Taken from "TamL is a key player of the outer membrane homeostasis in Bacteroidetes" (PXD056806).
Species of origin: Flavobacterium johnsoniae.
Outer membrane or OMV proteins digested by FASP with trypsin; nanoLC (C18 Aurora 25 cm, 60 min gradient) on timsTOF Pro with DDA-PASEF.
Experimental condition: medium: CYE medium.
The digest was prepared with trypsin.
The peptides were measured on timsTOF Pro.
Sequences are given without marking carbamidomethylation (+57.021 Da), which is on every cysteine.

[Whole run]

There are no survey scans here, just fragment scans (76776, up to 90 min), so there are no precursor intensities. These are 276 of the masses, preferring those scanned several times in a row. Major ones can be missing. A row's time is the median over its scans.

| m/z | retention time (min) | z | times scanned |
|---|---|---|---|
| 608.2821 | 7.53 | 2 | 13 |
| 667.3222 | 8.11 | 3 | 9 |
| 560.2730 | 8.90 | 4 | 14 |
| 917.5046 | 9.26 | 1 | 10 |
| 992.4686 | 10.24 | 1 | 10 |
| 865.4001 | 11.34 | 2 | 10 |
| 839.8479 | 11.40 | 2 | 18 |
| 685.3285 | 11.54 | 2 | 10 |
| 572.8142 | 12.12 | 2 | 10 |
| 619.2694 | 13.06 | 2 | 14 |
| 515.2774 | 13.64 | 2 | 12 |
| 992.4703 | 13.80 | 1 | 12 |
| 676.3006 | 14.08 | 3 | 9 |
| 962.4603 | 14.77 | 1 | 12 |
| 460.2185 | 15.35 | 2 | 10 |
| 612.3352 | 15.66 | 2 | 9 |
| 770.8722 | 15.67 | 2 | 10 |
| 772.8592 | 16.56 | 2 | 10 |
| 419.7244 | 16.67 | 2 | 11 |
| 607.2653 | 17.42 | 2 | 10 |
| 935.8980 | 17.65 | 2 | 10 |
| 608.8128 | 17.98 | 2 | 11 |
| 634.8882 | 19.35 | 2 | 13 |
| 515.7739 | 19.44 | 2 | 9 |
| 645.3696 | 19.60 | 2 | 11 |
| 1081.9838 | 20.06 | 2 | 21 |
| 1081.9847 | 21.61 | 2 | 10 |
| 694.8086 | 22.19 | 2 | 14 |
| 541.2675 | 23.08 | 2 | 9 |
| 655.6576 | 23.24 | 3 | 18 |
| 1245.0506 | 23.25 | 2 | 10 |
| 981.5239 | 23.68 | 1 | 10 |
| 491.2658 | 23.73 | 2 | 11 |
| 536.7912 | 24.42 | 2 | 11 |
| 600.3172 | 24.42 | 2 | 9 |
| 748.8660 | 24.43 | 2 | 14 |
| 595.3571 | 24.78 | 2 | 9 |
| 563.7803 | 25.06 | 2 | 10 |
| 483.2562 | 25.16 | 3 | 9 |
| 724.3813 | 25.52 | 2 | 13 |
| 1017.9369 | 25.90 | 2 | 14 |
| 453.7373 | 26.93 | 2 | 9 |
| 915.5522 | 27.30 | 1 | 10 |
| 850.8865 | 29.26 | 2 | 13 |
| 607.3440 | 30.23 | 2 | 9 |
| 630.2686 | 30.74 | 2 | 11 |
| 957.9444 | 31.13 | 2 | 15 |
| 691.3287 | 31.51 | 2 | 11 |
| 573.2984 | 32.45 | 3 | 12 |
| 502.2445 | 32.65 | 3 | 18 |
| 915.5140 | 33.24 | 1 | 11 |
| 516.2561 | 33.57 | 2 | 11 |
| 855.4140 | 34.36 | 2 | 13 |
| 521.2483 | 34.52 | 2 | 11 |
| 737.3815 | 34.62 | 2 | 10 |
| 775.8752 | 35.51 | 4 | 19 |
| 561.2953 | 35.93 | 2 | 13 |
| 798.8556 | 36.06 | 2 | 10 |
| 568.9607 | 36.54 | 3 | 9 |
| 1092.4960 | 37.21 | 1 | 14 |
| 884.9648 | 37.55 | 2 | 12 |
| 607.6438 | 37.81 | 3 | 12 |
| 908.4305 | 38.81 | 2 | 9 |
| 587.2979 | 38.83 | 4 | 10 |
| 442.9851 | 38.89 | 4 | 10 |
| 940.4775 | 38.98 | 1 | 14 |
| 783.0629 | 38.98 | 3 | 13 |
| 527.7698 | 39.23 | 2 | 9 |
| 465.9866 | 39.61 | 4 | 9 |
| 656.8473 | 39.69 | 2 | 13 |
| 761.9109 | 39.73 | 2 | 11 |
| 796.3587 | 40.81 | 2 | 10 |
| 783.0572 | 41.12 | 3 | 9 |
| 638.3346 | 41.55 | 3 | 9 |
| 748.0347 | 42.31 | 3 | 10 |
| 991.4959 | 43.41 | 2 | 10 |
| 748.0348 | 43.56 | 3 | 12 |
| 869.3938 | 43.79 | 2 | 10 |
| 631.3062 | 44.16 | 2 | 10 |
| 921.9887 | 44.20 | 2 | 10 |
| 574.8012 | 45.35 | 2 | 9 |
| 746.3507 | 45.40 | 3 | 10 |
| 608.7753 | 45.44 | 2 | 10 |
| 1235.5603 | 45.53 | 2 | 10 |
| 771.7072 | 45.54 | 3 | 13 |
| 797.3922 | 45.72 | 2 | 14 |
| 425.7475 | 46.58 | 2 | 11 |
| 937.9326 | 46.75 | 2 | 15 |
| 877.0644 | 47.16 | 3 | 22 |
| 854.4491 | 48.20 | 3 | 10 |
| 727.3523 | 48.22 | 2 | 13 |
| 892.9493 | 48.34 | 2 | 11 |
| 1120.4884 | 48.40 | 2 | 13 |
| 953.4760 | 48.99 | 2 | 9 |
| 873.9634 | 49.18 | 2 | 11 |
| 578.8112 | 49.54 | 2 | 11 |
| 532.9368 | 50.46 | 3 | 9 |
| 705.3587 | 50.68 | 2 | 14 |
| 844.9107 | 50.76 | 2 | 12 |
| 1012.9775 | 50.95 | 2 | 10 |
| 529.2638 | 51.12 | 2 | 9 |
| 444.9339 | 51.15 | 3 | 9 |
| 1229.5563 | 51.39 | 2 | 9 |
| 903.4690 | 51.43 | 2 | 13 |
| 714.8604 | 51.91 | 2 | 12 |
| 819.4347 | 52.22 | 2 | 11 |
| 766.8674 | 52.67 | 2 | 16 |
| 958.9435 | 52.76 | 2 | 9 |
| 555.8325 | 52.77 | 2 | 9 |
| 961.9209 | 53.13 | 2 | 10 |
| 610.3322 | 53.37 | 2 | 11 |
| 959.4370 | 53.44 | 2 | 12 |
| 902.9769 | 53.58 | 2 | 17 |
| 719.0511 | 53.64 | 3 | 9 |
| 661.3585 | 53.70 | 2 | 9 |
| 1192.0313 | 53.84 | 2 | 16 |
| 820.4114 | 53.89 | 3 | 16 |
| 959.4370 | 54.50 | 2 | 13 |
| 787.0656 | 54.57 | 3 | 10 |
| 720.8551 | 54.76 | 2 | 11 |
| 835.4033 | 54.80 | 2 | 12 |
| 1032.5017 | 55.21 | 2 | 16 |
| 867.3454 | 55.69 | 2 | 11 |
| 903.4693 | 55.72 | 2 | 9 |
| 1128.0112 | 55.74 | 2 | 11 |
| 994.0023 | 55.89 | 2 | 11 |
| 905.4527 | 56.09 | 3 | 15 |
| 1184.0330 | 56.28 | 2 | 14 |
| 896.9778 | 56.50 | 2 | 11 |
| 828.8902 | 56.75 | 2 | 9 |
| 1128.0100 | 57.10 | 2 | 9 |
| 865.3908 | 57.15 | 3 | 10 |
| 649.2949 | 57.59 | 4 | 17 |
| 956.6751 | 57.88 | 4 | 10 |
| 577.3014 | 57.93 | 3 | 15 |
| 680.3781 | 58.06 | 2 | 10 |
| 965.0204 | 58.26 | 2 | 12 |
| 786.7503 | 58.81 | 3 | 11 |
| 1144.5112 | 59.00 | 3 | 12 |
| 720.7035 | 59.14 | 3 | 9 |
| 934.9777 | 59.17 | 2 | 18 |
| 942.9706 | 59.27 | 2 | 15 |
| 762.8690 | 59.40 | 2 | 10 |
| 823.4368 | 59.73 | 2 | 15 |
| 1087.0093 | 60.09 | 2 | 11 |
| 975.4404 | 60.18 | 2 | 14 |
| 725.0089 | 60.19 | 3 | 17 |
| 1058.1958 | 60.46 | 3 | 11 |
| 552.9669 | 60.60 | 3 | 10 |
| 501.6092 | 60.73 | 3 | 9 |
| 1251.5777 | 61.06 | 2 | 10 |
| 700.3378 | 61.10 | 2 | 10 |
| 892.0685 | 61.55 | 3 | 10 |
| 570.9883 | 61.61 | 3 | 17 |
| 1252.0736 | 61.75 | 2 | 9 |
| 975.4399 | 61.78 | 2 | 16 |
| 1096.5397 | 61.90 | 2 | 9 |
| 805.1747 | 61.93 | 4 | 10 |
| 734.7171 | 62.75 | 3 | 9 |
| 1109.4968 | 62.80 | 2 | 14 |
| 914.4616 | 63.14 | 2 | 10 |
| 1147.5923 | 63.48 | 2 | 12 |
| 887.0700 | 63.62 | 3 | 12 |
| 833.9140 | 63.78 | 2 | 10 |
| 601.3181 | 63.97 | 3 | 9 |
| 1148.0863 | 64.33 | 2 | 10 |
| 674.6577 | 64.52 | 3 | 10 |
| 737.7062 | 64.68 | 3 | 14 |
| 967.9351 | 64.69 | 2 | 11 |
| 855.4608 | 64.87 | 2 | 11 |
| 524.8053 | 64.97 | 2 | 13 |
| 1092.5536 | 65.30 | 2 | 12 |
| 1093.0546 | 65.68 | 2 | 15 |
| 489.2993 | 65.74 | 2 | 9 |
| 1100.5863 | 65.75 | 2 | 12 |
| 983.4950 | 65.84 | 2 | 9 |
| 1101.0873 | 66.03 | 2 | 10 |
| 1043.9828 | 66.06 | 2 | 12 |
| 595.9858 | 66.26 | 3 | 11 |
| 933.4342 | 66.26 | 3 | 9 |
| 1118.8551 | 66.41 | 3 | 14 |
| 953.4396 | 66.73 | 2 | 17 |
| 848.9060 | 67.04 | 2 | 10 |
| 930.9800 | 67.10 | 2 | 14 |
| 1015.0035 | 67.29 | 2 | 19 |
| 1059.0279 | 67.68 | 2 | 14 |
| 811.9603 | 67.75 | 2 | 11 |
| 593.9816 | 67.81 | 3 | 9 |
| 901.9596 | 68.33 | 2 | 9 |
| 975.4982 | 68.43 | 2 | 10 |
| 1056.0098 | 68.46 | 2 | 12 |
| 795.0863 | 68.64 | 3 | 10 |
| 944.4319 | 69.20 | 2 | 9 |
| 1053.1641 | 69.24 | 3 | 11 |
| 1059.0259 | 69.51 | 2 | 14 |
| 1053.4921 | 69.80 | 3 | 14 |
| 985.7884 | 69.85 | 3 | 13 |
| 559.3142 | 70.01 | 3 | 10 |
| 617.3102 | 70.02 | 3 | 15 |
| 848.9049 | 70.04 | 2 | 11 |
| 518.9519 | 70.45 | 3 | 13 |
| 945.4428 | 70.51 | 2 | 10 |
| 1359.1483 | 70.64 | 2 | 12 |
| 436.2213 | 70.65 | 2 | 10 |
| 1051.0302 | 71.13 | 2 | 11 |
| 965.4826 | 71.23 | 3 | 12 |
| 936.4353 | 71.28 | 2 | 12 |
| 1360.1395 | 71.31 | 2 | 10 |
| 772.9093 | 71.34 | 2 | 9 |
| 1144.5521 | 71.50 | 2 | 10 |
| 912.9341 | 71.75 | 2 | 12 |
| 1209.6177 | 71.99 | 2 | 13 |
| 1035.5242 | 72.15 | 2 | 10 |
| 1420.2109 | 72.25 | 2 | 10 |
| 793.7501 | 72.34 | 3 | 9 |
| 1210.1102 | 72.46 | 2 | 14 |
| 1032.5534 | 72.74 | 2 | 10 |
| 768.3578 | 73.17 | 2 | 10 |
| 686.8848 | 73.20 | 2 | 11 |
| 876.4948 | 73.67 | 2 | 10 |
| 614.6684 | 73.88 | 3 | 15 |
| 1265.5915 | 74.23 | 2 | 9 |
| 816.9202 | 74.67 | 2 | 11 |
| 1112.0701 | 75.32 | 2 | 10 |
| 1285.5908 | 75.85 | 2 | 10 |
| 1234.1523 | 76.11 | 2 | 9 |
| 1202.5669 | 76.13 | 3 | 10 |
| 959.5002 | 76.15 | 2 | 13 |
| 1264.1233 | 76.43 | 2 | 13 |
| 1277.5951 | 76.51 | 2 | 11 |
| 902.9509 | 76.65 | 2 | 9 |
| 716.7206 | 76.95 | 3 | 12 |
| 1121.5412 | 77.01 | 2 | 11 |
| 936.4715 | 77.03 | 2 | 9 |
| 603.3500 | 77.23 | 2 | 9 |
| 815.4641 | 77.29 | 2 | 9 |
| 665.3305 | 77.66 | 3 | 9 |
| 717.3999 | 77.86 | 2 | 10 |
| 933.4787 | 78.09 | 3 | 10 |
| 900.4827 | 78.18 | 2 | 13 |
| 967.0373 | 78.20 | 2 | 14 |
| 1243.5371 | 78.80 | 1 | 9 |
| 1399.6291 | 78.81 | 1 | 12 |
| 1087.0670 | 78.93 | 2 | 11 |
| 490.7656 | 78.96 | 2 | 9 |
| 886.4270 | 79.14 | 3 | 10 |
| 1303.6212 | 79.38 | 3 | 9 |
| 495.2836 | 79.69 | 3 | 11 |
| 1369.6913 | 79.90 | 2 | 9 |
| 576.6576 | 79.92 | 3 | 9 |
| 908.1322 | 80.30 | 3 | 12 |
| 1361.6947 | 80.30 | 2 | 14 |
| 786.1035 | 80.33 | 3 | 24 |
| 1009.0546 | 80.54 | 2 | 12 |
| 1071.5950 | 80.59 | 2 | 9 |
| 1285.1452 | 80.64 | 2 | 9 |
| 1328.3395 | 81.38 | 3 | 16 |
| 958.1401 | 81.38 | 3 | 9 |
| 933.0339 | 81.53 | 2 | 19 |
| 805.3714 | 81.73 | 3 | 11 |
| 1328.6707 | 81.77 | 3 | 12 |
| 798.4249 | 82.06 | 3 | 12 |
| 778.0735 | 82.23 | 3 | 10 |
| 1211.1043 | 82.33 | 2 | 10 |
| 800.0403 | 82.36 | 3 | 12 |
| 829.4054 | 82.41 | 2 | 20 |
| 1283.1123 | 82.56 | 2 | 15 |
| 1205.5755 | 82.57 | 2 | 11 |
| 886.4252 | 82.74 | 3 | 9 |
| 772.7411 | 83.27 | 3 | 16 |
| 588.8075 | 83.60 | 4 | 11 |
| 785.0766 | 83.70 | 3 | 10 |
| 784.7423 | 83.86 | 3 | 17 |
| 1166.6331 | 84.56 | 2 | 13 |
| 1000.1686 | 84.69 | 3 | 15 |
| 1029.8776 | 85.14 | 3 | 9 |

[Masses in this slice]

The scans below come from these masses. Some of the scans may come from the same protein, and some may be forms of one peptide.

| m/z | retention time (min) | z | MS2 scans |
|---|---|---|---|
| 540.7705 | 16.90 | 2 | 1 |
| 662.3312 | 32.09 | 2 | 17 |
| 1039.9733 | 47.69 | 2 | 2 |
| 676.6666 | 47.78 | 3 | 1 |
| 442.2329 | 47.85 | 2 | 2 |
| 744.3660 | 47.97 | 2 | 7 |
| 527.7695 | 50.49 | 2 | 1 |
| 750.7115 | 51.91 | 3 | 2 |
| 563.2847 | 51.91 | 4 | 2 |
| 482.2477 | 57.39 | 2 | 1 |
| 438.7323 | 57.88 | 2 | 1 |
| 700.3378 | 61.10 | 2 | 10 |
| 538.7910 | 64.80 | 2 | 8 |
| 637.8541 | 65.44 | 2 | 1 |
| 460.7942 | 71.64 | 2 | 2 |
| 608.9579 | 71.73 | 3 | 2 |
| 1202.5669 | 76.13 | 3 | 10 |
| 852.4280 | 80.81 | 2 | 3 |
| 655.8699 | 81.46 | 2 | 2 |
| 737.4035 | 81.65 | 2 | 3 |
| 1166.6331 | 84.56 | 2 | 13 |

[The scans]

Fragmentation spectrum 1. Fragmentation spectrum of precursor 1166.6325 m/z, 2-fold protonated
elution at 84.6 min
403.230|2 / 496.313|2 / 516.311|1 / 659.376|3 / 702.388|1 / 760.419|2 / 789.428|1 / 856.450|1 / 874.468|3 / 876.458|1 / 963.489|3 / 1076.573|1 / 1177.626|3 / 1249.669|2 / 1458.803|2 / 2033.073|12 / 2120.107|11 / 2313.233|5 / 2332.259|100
Putative peptide: IVSPVYTNPIATISSSWLDIR - 99%
Source protein: RagB/SusD domain protein (Fjoh_4558, A5FB66)
Ion assignments: 2332.259 is p; 2033.073 is y18; 2120.107 is y19; 963.489 is y8; 874.468 is b8; 659.376 is b6; 1177.626 is y10; 496.313 is b5; 760.419 is b7; 403.230 is y3; 1458.803 is y13; 516.311 is y4; 856.450 is b8-H2O; 702.388 is y5; 1076.573 is y9; 876.458 is y7; 789.428 is y6

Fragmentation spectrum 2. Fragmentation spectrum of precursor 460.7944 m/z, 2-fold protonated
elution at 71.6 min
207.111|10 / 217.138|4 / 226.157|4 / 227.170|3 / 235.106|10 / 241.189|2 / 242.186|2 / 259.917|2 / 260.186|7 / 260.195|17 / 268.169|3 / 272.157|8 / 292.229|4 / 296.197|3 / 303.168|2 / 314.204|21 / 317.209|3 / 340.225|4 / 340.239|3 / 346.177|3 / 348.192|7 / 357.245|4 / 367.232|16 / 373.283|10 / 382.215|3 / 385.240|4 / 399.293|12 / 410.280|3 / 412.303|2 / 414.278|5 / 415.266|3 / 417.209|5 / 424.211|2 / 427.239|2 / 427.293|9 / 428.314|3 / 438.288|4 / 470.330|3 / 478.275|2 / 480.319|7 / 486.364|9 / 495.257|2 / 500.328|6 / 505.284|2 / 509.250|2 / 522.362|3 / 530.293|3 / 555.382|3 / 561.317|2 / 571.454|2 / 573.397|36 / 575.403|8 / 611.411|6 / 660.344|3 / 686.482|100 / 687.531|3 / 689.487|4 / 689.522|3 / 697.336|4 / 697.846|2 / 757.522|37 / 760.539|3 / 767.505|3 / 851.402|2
Putative peptide: YALSLILK - 99%
Source protein: RagB/SusD domain protein (Fjoh_4558, A5FB66)
Ion assignments: 686.482 is y6; 757.522 is y7; 573.397 is y5; 260.195 is y2; 373.283 is y3; 235.106 is b2; 207.111 is a2; 427.293 is LSLI internal; 486.364 is y4; 348.192 is b3; 417.209 is b4-H2O; 555.382 is y5-H2O; 530.293 is b5-H2O; 242.186 is y2-H2O

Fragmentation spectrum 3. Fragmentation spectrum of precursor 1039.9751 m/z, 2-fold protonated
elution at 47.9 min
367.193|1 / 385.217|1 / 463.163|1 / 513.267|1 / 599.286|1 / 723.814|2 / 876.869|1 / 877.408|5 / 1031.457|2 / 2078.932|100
Putative peptide: RIDAGEASTFESTDMTGYK - 60%; or something else - 40%
Source protein: RagB/SusD domain protein (Fjoh_4558, A5FB66), if the peptide is right
Ion assignments: 2078.932 is p; 1031.457 is p-NH3(2+); 385.217 is b3; 876.869 is b17-NH3(2+); 367.193 is y3; 599.286 is y5

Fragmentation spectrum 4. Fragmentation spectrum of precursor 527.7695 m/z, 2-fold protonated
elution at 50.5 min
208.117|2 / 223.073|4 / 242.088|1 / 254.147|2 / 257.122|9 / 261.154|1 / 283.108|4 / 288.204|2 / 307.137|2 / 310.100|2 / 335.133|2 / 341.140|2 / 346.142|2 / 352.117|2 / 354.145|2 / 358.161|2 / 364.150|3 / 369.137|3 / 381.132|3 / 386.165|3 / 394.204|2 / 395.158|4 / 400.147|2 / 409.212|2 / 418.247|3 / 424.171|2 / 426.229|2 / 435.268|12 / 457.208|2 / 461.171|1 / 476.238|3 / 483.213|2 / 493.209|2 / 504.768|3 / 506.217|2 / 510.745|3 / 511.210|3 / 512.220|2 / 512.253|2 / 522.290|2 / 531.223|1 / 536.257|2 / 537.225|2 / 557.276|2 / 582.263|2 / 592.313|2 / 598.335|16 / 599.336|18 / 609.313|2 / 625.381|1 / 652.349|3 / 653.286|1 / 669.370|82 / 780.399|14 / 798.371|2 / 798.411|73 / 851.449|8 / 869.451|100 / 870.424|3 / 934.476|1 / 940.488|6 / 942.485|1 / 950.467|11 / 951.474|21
Putative peptide: NAAEAYFLR - 99%
Source protein: RagB/SusD domain protein (Fjoh_4558, A5FB66)
Ion assignments: 869.451 is y7; 669.370 is y5; 798.411 is y6; 598.335 is y4; 780.399 is y6-H2O; 435.268 is y3; 257.122 is b3; 851.449 is y7-H2O; 940.488 is y8; 652.349 is y5-NH3; 386.165 is b4; 364.150 is EAY internal; 418.247 is y3-NH3; 369.137 is b4-NH3; 426.229 is y7-H2O(2+); 346.142 is EAY-H2O internal; 288.204 is y2; 457.208 is b5

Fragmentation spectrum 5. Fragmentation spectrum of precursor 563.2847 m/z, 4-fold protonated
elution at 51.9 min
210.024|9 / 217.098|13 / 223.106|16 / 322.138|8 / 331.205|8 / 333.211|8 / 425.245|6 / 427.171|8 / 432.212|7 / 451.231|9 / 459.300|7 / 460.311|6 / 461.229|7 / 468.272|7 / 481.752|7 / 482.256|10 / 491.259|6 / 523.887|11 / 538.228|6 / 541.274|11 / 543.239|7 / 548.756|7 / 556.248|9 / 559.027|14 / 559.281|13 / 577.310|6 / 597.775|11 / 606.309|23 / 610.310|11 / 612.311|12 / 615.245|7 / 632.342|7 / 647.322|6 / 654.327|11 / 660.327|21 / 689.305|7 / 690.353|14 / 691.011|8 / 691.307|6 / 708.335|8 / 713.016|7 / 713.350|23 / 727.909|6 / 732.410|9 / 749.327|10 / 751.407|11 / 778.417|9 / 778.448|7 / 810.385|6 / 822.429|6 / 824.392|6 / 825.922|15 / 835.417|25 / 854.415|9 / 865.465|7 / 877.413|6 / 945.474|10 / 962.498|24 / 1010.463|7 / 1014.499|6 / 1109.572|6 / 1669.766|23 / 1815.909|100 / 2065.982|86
Putative peptide: LASYFDTSKQFPNEYKGVR - 50%; or IASYFDTSKQFPNEYKGVR - 50%
I/L variants: identical fragment masses.
Source protein: RagB/SusD domain protein (Fjoh_4558, A5FB66)
Ion assignments for the first candidate: 1815.909 is y15; 2065.982 is y17; 962.498 is y8; 660.327 is y16(3+); 825.922 is y14-H2O(2+); 559.027 is p-NH3(4+); 559.281 is p-NH3(4+)+i; 751.407 is y6; 610.310 is y10-H2O(2+); 945.474 is y8-NH3; 322.138 is ASY internal; 331.205 is y3; 713.016 is y18(3+); 459.300 is y4; 481.752 is y8(2+); 865.465 is y7; 1109.572 is y9; 491.259 is SKQF internal

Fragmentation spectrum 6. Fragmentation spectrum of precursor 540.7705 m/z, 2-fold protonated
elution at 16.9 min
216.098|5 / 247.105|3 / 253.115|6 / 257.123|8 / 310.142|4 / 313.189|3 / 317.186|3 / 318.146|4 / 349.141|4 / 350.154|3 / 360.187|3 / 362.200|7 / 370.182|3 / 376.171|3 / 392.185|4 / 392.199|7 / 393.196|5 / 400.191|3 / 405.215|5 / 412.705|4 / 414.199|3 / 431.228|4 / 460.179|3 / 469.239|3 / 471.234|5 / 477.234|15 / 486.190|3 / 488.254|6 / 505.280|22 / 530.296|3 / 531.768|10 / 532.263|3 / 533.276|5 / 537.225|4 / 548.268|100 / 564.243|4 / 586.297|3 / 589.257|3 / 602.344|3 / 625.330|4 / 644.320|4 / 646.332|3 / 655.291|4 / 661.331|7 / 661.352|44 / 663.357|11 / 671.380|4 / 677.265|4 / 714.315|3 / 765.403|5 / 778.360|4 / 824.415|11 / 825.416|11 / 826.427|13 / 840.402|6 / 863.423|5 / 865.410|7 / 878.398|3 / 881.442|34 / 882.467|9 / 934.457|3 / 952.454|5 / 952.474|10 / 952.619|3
Putative peptide: GAAGYIADNTK - 99%
Source protein: RagB/SusD domain protein (Fjoh_4558, A5FB66)
Ion assignments: 548.268 is y5; 661.352 is y6; 881.442 is y8; 505.280 is a6; 477.234 is y4; 825.416 is y7+i; 824.415 is y7; 952.474 is y9; 531.768 is p-H2O(2+); 257.123 is b4; 362.200 is y3; 863.423 is y8-H2O; 216.098 is NT internal; 405.215 is AGYI internal; 533.276 is b6; 412.705 is y7(2+); 644.320 is y6-NH3; 414.199 is IADN internal; 586.297 is b7-H2O; 934.457 is y9-H2O; 532.263 is p-NH3(2+)

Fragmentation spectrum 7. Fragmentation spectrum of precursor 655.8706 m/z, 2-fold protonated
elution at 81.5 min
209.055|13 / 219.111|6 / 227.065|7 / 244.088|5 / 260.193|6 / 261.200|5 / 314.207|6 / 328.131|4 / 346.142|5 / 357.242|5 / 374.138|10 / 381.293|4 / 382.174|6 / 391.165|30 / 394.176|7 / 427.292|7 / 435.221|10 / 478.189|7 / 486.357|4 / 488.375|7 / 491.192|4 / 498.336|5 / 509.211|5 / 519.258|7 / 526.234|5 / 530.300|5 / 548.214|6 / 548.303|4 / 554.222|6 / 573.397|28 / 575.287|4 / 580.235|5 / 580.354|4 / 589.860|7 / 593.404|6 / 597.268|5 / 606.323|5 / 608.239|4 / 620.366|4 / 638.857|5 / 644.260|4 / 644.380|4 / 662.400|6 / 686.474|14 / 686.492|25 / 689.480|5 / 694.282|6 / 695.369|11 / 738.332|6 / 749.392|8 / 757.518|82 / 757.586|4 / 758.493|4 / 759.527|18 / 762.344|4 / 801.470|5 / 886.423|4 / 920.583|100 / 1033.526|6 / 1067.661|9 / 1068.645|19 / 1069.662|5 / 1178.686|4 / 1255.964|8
Against scan 2, the neutral mass is about 390.15 Da heavier. Recurring here: scan 2's y2, y4, y5, y6 and y7. Moved by the same mass: scan 2's b3 to 738.332 (b6 here).
Putative peptide: DQFYALSLILK - 99%
Source protein: RagB/SusD domain protein (Fjoh_4558, A5FB66)
Ion assignments: 920.583 is y8; 757.518 is y7; 391.165 is b3; 573.397 is y5; 686.474 is y6; 374.138 is b3-NH3; 435.221 is YALS internal; 1067.661 is y9; 427.292 is LSLI internal; 227.065 is b2-NH3; 382.174 is FYA internal; 260.193 is y2; 314.207 is LSL internal; 554.222 is b4; 1033.526 is b9-H2O; 738.332 is b6; 608.239 is b5-NH3; 1178.686 is y10-NH3; 486.357 is y4

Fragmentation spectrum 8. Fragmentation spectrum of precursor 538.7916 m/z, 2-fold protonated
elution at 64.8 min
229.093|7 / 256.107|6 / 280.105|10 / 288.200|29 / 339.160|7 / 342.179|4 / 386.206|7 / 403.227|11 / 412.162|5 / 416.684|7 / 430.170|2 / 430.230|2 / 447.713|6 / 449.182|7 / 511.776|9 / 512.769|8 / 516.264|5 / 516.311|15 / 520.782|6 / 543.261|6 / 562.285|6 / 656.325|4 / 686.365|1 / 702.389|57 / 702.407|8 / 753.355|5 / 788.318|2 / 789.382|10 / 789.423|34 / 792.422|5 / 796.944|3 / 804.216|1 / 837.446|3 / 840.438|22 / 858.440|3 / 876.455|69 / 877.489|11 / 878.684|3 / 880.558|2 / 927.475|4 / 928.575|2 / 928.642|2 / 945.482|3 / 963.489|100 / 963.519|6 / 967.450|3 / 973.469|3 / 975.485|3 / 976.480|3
Compared with scan 1, the neutral mass is about 1255.68 Da lighter. The peaks in common include scan 1's y3, y4, y5, y6, y7 and y8.
Putative peptide: ISSSWLDIR - 99%
Source protein: RagB/SusD domain protein (Fjoh_4558, A5FB66)
Ion assignments: 963.489 is y8; 876.455 is y7; 702.389 is y5; 789.423 is y6; 288.200 is y2; 516.311 is y4; 403.227 is y3; 789.382 is b7; 386.206 is y3-NH3; 543.261 is b5-H2O; 945.482 is y8-H2O; 858.440 is y7-H2O

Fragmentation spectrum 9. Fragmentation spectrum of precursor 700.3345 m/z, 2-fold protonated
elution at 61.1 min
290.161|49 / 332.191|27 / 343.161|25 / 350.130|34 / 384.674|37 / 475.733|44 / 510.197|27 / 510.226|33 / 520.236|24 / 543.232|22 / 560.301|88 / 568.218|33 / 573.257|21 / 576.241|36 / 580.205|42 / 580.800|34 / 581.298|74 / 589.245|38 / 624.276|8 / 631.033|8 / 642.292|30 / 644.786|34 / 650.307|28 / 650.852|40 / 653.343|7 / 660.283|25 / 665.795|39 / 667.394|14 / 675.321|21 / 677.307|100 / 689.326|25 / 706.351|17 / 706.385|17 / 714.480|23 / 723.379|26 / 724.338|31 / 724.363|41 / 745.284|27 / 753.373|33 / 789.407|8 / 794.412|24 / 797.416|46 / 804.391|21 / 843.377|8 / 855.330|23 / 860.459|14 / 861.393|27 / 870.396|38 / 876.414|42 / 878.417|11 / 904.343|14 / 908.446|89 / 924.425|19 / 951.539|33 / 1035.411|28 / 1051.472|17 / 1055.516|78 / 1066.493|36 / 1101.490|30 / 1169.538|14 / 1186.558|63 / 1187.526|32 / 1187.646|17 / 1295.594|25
Putative peptide: NVMFNAYDIANK - 99%
Source protein: RagB/SusD domain protein (Fjoh_4558, A5FB66)
Ion assignments: 677.307 is b6; 908.446 is y8; 560.301 is y5; 1055.516 is y9; 1186.558 is y10; 589.245 is b5-NH3; 332.191 is y3; 723.379 is y6; 660.283 is b6-NH3; 794.412 is y7; 706.351 is y6-NH3; 1051.472 is b9-NH3; 1169.538 is y10-NH3

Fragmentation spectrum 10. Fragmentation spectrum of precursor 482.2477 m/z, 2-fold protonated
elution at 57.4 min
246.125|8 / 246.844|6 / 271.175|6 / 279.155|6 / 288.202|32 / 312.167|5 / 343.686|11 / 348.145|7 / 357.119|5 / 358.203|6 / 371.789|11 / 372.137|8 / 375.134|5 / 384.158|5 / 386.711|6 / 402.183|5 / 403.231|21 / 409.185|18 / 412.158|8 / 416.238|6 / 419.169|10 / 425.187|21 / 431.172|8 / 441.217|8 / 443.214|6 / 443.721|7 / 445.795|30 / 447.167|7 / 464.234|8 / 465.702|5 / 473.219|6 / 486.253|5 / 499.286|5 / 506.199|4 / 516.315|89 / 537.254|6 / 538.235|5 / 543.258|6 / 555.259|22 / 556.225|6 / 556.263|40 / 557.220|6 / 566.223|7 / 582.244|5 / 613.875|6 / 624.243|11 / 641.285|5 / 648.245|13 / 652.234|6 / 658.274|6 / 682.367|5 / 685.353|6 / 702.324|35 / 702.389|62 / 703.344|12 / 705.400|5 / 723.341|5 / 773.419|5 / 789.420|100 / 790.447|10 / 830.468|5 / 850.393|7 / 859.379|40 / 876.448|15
Compared with scan 8, the neutral mass is about 113.09 Da lighter. Shared peaks include scan 8's y2, y3, y4, y5, y6 and y7.
Putative peptide: SSSWLDIR - 99%
Source protein: RagB/SusD domain protein (Fjoh_4558, A5FB66)
Ion assignments: 789.420 is y6; 516.315 is y4; 702.389 is y5; 288.202 is y2; 403.231 is y3; 876.448 is y7; 386.711 is y6-NH3(2+); 685.353 is y5-NH3; 271.175 is y2-NH3; 658.274 is b6-H2O; 543.258 is b5-H2O; 499.286 is y4-NH3

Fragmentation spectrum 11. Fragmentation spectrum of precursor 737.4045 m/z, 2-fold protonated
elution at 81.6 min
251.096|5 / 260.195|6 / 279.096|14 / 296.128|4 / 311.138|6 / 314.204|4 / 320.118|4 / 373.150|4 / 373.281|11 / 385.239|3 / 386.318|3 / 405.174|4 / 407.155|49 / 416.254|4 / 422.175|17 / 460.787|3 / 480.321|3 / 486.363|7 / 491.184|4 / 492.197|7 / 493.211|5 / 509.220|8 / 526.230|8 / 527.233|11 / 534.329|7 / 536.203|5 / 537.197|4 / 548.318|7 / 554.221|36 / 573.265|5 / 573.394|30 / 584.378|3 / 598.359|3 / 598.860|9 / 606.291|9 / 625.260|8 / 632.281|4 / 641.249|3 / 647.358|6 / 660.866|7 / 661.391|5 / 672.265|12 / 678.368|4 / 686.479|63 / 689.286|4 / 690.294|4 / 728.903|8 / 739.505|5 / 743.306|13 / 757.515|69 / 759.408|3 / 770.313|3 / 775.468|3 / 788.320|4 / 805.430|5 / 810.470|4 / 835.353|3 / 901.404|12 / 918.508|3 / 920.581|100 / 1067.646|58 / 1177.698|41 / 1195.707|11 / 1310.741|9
Compared with scan 7, the neutral mass is about 163.07 Da heavier. Recurring here: scan 7's y2, y4, y5, y6, y7, y8 and y9. Shifted by that mass: scan 7's b3 to 554.221 (b4 here), b6 to 901.404 (b7 here).
Putative peptide: YDQFYALSLILK - 99%
Source protein: RagB/SusD domain protein (Fjoh_4558, A5FB66)
Ion assignments: 920.581 is y8; 757.515 is y7; 686.479 is y6; 1067.646 is y9; 407.155 is b3; 1177.698 is y10-H2O; 554.221 is b4; 573.394 is y5; 279.096 is b2; 901.404 is b7; 1195.707 is y10; 373.281 is y3; 1310.741 is y11; 526.230 is a4; 486.363 is y4; 534.329 is y9(2+); 311.138 is FY internal; 260.195 is y2; 647.358 is y11-NH3(2+); 739.505 is y7-H2O; 314.204 is LSL internal; 788.320 is b6; 537.197 is b4-NH3; 598.359 is y10(2+); 460.787 is y8(2+); 770.313 is b6-H2O

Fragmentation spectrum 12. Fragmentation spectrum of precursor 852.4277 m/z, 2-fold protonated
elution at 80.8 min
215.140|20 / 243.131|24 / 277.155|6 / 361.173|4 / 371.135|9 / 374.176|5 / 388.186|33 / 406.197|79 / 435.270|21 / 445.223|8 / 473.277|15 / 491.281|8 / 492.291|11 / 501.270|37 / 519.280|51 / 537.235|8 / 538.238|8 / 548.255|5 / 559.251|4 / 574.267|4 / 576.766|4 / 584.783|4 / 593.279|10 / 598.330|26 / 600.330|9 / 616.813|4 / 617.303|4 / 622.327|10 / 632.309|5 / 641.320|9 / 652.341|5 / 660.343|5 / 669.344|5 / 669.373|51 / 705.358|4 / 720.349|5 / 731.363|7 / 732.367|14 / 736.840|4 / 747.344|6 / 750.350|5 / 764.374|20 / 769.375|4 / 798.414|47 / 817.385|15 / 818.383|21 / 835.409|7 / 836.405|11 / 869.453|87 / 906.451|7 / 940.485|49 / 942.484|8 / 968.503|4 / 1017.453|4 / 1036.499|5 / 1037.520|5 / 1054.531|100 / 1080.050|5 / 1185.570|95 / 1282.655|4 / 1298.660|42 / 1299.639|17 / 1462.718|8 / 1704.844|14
Compared with scan 4, this peptide measures about 649.32 Da heavier. Recurring here: that scan's y3, y4, y5, y6, y7 and y8. Shifted by that mass: scan 4's b3 to 906.451 (b8 here).
Putative peptide: EIYLMNAAEAYFLR - 99%
Source protein: RagB/SusD domain protein (Fjoh_4558, A5FB66)
Ion assignments: 1054.531 is y9; 1185.570 is y10; 869.453 is y7; 406.197 is b3; 669.373 is y5; 519.280 is b4; 940.485 is y8; 798.414 is y6; 1298.660 is y11; 501.270 is b4-H2O; 388.186 is b3-H2O; 598.330 is y4; 243.131 is b2; 435.270 is y3; 818.383 is b7-NH3; 215.140 is a2; 764.374 is b6; 817.385 is b7-H2O; 641.320 is y11-NH3(2+); 906.451 is b8; 731.363 is y12(2+); 835.409 is b7; 277.155 is IY internal; 747.344 is b6-NH3; 1037.520 is y9-NH3; 632.309 is b5-H2O; 652.341 is y5-NH3; 584.783 is y10-NH3(2+)

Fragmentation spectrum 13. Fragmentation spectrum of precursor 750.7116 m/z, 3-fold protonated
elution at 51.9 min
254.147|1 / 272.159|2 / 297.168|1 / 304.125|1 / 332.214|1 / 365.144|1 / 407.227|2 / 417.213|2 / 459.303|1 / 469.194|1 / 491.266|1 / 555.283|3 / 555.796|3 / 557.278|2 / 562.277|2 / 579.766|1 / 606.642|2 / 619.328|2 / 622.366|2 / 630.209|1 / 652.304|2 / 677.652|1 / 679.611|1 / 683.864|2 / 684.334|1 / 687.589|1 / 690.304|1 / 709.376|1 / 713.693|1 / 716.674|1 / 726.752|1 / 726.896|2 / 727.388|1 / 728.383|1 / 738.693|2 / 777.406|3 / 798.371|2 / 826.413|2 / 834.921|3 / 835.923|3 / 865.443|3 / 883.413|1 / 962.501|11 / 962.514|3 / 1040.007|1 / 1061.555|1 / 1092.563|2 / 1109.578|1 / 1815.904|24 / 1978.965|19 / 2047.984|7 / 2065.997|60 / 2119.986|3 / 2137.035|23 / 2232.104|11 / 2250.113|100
Putative peptide: LASYFDTSKQFPNEYKGVR - 50%; or IASYFDTSKQFPNEYKGVR - 50%
I/L variants: identical fragment masses.
Source protein: RagB/SusD domain protein (Fjoh_4558, A5FB66)
Ion assignments for the first candidate: 2250.113 is p; 2065.997 is y17; 1815.904 is y15; 2137.035 is y18; 1978.965 is y16; 962.501 is y8; 2047.984 is y17-H2O; 834.921 is y14(2+); 865.443 is y7; 777.406 is y13(2+); 2119.986 is y18-NH3; 555.283 is y9(2+); 272.159 is b3; 619.328 is y10(2+); 726.896 is y12(2+); 798.371 is b7; 826.413 is y14-NH3(2+); 622.366 is y5; 417.213 is b4-H2O; 562.277 is b10-H2O(2+); 1092.563 is y9-NH3; 1109.578 is y9; 684.334 is b12-H2O(2+); 459.303 is y4; 254.147 is b3-H2O

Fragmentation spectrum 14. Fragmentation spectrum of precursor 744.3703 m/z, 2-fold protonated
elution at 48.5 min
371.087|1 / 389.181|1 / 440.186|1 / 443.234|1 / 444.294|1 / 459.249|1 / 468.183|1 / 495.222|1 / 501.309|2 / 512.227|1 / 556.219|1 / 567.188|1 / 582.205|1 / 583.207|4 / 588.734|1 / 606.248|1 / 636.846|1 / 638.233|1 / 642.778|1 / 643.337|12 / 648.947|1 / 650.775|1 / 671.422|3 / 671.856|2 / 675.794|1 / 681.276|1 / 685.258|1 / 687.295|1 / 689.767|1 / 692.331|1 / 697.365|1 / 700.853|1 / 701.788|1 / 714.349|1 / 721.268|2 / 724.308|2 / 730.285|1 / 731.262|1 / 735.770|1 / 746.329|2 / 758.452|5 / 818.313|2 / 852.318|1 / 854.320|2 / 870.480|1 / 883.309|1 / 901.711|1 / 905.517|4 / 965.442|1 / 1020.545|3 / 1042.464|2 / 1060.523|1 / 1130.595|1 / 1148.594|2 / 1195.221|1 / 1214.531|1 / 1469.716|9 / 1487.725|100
Putative peptide: SDHQDFSGIGAVVR - 99%
Source protein: RagB/SusD domain protein (Fjoh_4558, A5FB66)
Ion assignments: 1487.725 is p; 643.337 is y12(2+); 758.452 is y8; 583.207 is b5; 905.517 is y9; 1020.545 is y10; 671.422 is y7; 1148.594 is y11; 501.309 is y5; 1214.531 is b12; 730.285 is b6; 444.294 is y4; 468.183 is b4; 692.331 is y13-NH3(2+); 700.853 is y13(2+); 1130.595 is y11-H2O; 440.186 is a4

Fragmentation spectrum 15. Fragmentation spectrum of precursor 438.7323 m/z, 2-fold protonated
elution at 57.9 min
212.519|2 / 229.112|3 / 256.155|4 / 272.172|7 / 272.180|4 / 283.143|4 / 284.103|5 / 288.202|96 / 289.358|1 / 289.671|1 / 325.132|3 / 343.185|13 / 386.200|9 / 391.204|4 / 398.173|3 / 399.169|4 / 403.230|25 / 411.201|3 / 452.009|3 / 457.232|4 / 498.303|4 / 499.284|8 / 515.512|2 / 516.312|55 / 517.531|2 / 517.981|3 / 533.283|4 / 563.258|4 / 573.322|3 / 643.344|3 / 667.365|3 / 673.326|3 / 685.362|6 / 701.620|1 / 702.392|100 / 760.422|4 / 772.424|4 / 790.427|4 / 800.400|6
Relative to scan 10, the neutral mass is about 87.03 Da lighter. Recurring here: scan 10's y2, y3, y4 and y5.
Putative peptide: SSWLDIR - 98%
Source protein: RagB/SusD domain protein (Fjoh_4558, A5FB66)
Ion assignments: 702.392 is y5; 288.202 is y2; 516.312 is y4; 403.230 is y3; 343.185 is y5-NH3(2+); 386.200 is y3-NH3; 499.284 is y4-NH3; 685.362 is y5-NH3; 498.303 is y4-H2O

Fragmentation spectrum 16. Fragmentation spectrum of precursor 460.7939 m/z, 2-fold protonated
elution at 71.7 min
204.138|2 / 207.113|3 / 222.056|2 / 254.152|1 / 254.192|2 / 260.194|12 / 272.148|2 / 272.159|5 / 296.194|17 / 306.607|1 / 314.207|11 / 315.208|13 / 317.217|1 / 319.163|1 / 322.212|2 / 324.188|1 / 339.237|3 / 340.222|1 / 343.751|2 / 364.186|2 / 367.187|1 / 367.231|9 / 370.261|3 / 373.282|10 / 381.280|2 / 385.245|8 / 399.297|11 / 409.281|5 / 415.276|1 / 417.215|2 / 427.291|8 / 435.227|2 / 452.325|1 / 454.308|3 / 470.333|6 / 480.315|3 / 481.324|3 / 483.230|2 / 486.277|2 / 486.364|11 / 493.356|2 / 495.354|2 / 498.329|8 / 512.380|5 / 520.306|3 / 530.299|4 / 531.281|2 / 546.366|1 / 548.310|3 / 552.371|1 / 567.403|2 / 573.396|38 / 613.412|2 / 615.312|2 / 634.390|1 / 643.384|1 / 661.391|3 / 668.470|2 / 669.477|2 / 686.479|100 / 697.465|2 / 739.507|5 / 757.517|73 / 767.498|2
The same precursor as scan 2 and at about the same time. Recurring here: scan 2's y2, y3, y4, y5, y6 and y7.
Putative peptide: YALSLILK - 99%
Source protein: RagB/SusD domain protein (Fjoh_4558, A5FB66)
Ion assignments: 686.479 is y6; 757.517 is y7; 573.396 is y5; 296.194 is LSL-H2O internal; 260.194 is y2; 314.207 is LSL internal; 486.364 is y4; 373.282 is y3; 385.245 is ALSL internal; 427.291 is LSLI internal; 272.159 is ALS internal; 739.507 is y7-H2O; 530.299 is b5-H2O; 207.113 is a2; 548.310 is b5; 370.261 is y7-H2O(2+); 661.391 is b6; 417.215 is b4-H2O; 668.470 is y6-H2O; 435.227 is b4; 343.751 is y6(2+); 254.152 is ALS-H2O internal; 643.384 is b6-H2O

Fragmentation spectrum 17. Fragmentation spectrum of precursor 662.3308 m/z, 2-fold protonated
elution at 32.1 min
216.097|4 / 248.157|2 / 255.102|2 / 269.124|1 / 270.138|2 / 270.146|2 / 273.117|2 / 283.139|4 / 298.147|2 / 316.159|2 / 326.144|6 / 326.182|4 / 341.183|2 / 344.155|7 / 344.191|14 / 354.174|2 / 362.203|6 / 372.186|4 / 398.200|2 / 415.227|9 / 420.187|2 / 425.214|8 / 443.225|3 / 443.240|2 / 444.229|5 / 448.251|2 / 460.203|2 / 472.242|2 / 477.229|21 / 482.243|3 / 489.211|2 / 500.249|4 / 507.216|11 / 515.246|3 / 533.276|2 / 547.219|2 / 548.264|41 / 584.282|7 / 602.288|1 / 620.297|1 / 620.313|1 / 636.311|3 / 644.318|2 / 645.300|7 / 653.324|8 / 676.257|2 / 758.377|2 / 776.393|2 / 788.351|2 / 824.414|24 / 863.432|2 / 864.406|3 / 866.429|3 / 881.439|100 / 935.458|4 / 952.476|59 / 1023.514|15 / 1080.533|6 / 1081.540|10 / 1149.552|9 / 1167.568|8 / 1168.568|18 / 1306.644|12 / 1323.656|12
Against scan 6, this peptide measures about 243.12 Da heavier. Shared peaks include scan 6's y3, y4, y5, y7, y8 and y9. Shifted by that mass: scan 6's b4 to 500.249 (b7 here), b6 to 776.393 (b9 here).
Putative peptide: GVSGAAGYIADNTK - 99%
Source protein: RagB/SusD domain protein (Fjoh_4558, A5FB66)
Ion assignments: 881.439 is y8; 952.476 is y9; 548.264 is y5; 824.414 is y7; 477.229 is y4; 1023.514 is y10; 344.191 is y3-H2O; 1323.656 is p; 1149.552 is y12-H2O; 415.227 is a6; 1167.568 is y12; 425.214 is b6-H2O; 653.324 is p-H2O(2+); 645.300 is b8-H2O; 584.282 is y12(2+); 1080.533 is y11; 362.203 is y3; 500.249 is b7; 283.139 is b4-H2O; 935.458 is y9-NH3; 372.186 is b5; 216.097 is NT internal; 443.225 is b6; 864.406 is y8-NH3; 482.243 is b7-H2O; 354.174 is b5-H2O; 776.393 is b9; 248.157 is y2; 644.318 is y6-NH3; 758.377 is b9-H2O; 863.432 is y8-H2O; 460.203 is y4-NH3

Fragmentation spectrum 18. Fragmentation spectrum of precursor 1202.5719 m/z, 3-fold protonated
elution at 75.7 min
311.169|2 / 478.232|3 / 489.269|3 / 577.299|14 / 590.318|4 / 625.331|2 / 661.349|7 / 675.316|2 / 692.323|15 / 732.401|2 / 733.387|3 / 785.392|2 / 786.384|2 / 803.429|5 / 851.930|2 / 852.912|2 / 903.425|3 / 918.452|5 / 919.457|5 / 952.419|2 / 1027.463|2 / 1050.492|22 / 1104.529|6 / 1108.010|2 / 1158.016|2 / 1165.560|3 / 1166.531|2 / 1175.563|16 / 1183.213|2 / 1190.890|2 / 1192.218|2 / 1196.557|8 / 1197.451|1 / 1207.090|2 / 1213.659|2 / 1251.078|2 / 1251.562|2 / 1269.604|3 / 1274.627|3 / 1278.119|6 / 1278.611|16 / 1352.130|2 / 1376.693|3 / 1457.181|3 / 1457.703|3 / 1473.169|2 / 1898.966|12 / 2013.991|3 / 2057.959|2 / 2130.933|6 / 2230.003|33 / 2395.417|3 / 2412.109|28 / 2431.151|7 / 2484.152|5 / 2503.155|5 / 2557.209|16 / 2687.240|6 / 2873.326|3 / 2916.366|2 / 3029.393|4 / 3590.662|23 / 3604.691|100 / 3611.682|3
Putative peptide: TAAAYVDPNFPEN[Deamidated]NSDPVNNVTVAWDAAATNEVK - 40%; or TAAAYVDPNFPENN[Deamidated]SDPVNNVTVAWDAAATNEVK - 35%; or TAAAYVDPNFPENNSDPVNNVTVAWDAAATNEVK with an M+1 precursor - 15%; or something else - 10%
Source protein: RagB/SusD domain protein (Fjoh_4558, A5FB66)
Ion assignments for the first candidate: 1050.492 is b10; 1175.563 is y11; 1278.611 is y24(2+); 692.323 is b7; 577.299 is b6; 1898.966 is y18; 1196.557 is p-H2O(3+); 661.349 is y6; 2431.151 is b23; 1104.529 is y10; 919.457 is y9+i; 803.429 is y8; 918.452 is y9; 2484.152 is b24-H2O; 590.318 is y5; 3029.393 is y28; 2013.991 is y19; 1165.560 is y22(2+); 478.232 is b5; 1274.627 is y12; 1269.604 is y24-H2O(2+); 1457.703 is y27(2+); 489.269 is y4; 903.425 is b9; 732.401 is y7; 786.384 is y8-NH3; 1352.130 is y25(2+); 625.331 is PVNNVT internal; 851.930 is y16(2+)

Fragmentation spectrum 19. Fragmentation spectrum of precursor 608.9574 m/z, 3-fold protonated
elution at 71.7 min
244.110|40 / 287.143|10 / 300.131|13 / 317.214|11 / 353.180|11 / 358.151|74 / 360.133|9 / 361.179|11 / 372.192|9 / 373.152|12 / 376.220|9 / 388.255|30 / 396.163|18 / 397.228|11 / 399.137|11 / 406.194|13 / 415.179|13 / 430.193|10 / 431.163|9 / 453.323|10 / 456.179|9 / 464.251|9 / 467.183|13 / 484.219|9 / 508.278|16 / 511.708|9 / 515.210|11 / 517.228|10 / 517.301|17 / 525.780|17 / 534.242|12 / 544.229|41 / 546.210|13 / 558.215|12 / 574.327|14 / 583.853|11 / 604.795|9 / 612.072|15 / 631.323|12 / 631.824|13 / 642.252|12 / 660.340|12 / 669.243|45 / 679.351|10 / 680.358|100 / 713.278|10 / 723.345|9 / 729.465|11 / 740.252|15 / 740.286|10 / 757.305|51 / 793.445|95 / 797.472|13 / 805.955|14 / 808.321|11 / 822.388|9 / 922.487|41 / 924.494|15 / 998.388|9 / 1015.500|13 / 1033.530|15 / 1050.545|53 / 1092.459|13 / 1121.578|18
Putative peptide: GWNMGGTAQELYEAGIK - 99%
Source protein: RagB/SusD domain protein (Fjoh_4558, A5FB66)
Ion assignments: 680.358 is y6; 793.445 is y7; 358.151 is b3; 1050.545 is y9; 757.305 is b8-H2O; 922.487 is y8; 244.110 is b2; 388.255 is y4; 1121.578 is y10; 525.780 is y9(2+); 517.301 is y5; 1033.530 is y9-NH3; 406.194 is ELY internal; 546.210 is b5; 631.824 is y12-NH3(2+); 660.340 is y13-NH3(2+); 631.323 is y12-H2O(2+); 317.214 is y3; 397.228 is y7(2+); 430.193 is TAQE internal; 360.133 is NMGG internal

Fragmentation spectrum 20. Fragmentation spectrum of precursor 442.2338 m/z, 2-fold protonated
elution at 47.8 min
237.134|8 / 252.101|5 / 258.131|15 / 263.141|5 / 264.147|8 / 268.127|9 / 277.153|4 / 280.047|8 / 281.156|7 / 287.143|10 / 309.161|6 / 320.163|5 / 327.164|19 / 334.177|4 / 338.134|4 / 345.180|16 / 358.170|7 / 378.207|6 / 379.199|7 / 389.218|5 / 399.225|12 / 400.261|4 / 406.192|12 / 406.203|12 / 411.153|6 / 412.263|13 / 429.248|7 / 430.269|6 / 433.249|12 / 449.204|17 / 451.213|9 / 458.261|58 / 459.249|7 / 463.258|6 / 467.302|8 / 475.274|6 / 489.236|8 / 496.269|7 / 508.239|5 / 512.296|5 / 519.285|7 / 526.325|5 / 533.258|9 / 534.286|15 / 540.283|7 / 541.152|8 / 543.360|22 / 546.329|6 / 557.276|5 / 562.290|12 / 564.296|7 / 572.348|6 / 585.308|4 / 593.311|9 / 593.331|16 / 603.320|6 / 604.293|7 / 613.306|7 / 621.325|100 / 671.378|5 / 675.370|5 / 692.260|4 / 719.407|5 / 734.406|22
Putative peptide: SKEIYLM - 80%; or something else - 20%
Source protein: RagB/SusD domain protein (Fjoh_4558, A5FB66), if the peptide is right
Ion assignments: 621.325 is b5; 458.261 is b4; 734.406 is b6; 327.164 is b3-H2O; 345.180 is b3; 593.331 is a5; 604.293 is b5-NH3; 519.285 is EIYL internal; 603.320 is b5-H2O; 430.269 is a4; 263.141 is y2

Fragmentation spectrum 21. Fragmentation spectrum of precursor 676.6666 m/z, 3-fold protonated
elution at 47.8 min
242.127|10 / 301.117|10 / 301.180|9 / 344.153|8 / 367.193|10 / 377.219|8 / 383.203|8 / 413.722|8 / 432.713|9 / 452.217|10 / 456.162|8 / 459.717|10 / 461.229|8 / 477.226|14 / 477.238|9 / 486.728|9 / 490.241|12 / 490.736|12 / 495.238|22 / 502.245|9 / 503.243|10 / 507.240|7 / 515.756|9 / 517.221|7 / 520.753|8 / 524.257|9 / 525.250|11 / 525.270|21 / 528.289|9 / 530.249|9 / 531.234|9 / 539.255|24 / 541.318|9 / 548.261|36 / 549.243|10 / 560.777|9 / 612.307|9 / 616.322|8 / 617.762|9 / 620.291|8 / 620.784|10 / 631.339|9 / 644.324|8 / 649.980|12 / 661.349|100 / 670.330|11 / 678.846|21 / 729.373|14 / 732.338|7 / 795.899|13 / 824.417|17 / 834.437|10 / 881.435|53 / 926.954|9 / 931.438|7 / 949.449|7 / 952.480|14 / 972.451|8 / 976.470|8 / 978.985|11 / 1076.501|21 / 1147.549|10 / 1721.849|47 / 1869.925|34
Compared with scan 17, this peptide measures about 704.33 Da heavier. The peaks in common include that scan's y4, y5, y7, y8 and y9. Shifted by that mass: that scan's b5 to 1076.501 (b11 here), b6 to 1147.549 (b12 here).
Putative peptide: ASFDQRGVSGAAGYIADNTK - 90%
Source protein: RagB/SusD domain protein (Fjoh_4558, A5FB66)
Ion assignments: 661.349 is y6; 881.435 is y8; 548.261 is y5; 1869.925 is y18; 1076.501 is b11; 824.417 is y7; 477.226 is y4; 952.480 is y9; 795.899 is y16-NH3(2+); 978.985 is y19(2+); 1147.549 is b12; 301.117 is ADN internal; 503.243 is b10(2+); 926.954 is y18-NH3(2+); 432.713 is y8-NH3(2+); 531.234 is y5-NH3; 530.249 is y5-H2O; 644.324 is y6-NH3; 732.338 is b15-NH3(2+); 931.438 is b9-NH3

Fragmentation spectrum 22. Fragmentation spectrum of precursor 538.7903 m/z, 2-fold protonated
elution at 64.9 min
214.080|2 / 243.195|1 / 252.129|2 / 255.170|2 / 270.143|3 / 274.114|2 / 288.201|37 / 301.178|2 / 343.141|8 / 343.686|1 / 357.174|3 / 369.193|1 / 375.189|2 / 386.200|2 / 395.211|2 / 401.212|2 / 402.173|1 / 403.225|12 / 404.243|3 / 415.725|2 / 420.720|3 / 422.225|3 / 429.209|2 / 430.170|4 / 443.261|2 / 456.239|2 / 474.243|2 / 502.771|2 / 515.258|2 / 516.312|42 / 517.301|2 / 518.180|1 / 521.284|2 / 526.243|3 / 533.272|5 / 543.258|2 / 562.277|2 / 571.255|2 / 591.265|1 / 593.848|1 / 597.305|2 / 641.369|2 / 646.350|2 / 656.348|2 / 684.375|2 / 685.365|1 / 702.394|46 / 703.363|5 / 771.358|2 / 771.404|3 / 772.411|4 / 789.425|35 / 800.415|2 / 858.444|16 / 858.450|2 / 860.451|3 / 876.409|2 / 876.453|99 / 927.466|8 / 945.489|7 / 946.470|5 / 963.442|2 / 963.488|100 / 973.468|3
Same precursor as scan 8 and at about the same time. The peaks in common include scan 8's y2, y3, y4, y5, y6, y7 and y8.
Putative peptide: ISSSWLDIR - 99%
Source protein: RagB/SusD domain protein (Fjoh_4558, A5FB66)
Ion assignments: 963.488 is y8; 876.453 is y7; 702.394 is y5; 516.312 is y4; 288.201 is y2; 789.425 is y6; 403.225 is y3; 945.489 is y8-H2O; 946.470 is y8-NH3; 772.411 is y6-NH3; 771.404 is y6-H2O; 270.143 is b3-H2O; 357.174 is b4-H2O; 858.450 is y7-H2O; 771.358 is b7-H2O; 386.200 is y3-NH3; 375.189 is b4; 543.258 is b5-H2O; 684.375 is y5-H2O; 656.348 is b6-H2O; 395.211 is y6(2+); 685.365 is y5-NH3

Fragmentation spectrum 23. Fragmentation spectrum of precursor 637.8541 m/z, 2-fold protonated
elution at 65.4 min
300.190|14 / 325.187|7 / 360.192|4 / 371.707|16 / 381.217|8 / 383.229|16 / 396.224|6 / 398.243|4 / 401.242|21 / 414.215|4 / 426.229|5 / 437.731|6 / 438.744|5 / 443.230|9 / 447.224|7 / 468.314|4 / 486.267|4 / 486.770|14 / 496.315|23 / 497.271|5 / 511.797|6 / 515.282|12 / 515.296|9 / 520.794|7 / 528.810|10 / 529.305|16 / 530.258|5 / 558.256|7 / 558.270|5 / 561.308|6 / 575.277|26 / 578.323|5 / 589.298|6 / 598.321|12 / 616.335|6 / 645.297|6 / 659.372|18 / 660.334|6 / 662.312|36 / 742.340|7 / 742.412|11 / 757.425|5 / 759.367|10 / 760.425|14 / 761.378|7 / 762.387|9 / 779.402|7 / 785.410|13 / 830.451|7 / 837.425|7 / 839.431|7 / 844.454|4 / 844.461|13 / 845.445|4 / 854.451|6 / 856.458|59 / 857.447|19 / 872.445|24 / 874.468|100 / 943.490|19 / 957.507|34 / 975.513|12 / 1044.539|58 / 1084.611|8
Against scan 1, this peptide measures about 1057.56 Da lighter. The peaks in common include scan 1's b5, b6, b7 and b8. Shifted by that mass: that scan's y13 to 401.242 (y4 here), y18 to 975.513 (y9 here).
Putative peptide: IVSPVYTNPIAT - 99%
Source protein: RagB/SusD domain protein (Fjoh_4558, A5FB66)
Ion assignments: 874.468 is b8; 856.458 is b8-H2O; 1044.539 is y10-H2O; 957.507 is y9-H2O; 496.315 is b5; 401.242 is y4; 857.447 is b8-NH3; 659.372 is b6; 383.229 is y4-H2O; 760.425 is b7; 300.190 is b3; 598.321 is y6-H2O; 975.513 is y9; 515.282 is y5; 742.412 is b7-H2O; 1084.611 is b10; 779.402 is y7; 447.224 is SPVY internal; 325.187 is NPI internal; 761.378 is y7-H2O; 396.224 is NPIA internal; 616.335 is y6; 497.271 is y5-H2O; 360.192 is PVY internal

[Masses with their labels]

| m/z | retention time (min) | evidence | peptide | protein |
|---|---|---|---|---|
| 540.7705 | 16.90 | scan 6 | GAAGYIADNTK | RagB/SusD domain protein (A5FB66) |
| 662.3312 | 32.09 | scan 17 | GVSGAAGYIADNTK | RagB/SusD domain protein (A5FB66) |
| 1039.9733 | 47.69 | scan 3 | RIDAGEASTFESTDMTGYK (uncertain) | RagB/SusD domain protein (A5FB66), if the peptide is right |
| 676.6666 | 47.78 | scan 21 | ASFDQRGVSGAAGYIADNTK | RagB/SusD domain protein (A5FB66) |
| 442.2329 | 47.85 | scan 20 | SKEIYLM (uncertain) | RagB/SusD domain protein (A5FB66), if the peptide is right |
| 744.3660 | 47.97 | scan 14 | SDHQDFSGIGAVVR | RagB/SusD domain protein (A5FB66) |
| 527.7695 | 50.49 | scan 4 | NAAEAYFLR | RagB/SusD domain protein (A5FB66) |
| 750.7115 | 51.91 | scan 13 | LASYFDTSKQFPNEYKGVR (I or L uncertain) | RagB/SusD domain protein (A5FB66) |
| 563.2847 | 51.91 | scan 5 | LASYFDTSKQFPNEYKGVR (I or L uncertain) | RagB/SusD domain protein (A5FB66) |
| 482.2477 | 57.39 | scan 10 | SSSWLDIR | RagB/SusD domain protein (A5FB66) |
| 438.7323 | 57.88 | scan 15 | SSWLDIR | RagB/SusD domain protein (A5FB66) |
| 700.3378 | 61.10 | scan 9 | NVMFNAYDIANK | RagB/SusD domain protein (A5FB66) |
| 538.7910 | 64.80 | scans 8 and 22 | ISSSWLDIR | RagB/SusD domain protein (A5FB66) |
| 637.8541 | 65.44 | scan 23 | IVSPVYTNPIAT | RagB/SusD domain protein (A5FB66) |
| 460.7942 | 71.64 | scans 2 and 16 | YALSLILK | RagB/SusD domain protein (A5FB66) |
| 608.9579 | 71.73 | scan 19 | GWNMGGTAQELYEAGIK | RagB/SusD domain protein (A5FB66) |
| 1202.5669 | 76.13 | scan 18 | TAAAYVDPNFPEN[Deamidated]NSDPVNNVTVAWDAAATNEVK (modification uncertain) | RagB/SusD domain protein (A5FB66) |
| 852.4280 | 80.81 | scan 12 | EIYLMNAAEAYFLR | RagB/SusD domain protein (A5FB66) |
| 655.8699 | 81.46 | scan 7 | DQFYALSLILK | RagB/SusD domain protein (A5FB66) |
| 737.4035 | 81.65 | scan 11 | YDQFYALSLILK | RagB/SusD domain protein (A5FB66) |
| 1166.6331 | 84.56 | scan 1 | IVSPVYTNPIATISSSWLDIR | RagB/SusD domain protein (A5FB66) |

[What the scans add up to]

- Scans 1, 2, 4, 5, 6, 7, 8, 9, 10, 11, 12, 13, 14, 15, 16, 17, 18, 19, 21, 22 and 23: 18 peptides of RagB/SusD domain protein (Fjoh_4558, A5FB66). These scans cover residues 114-125, 130-141, 264-284, 301-319, 328-341, 344-357 and 364-434 of its 526 residues. Scans 3 and 20 may belong here too.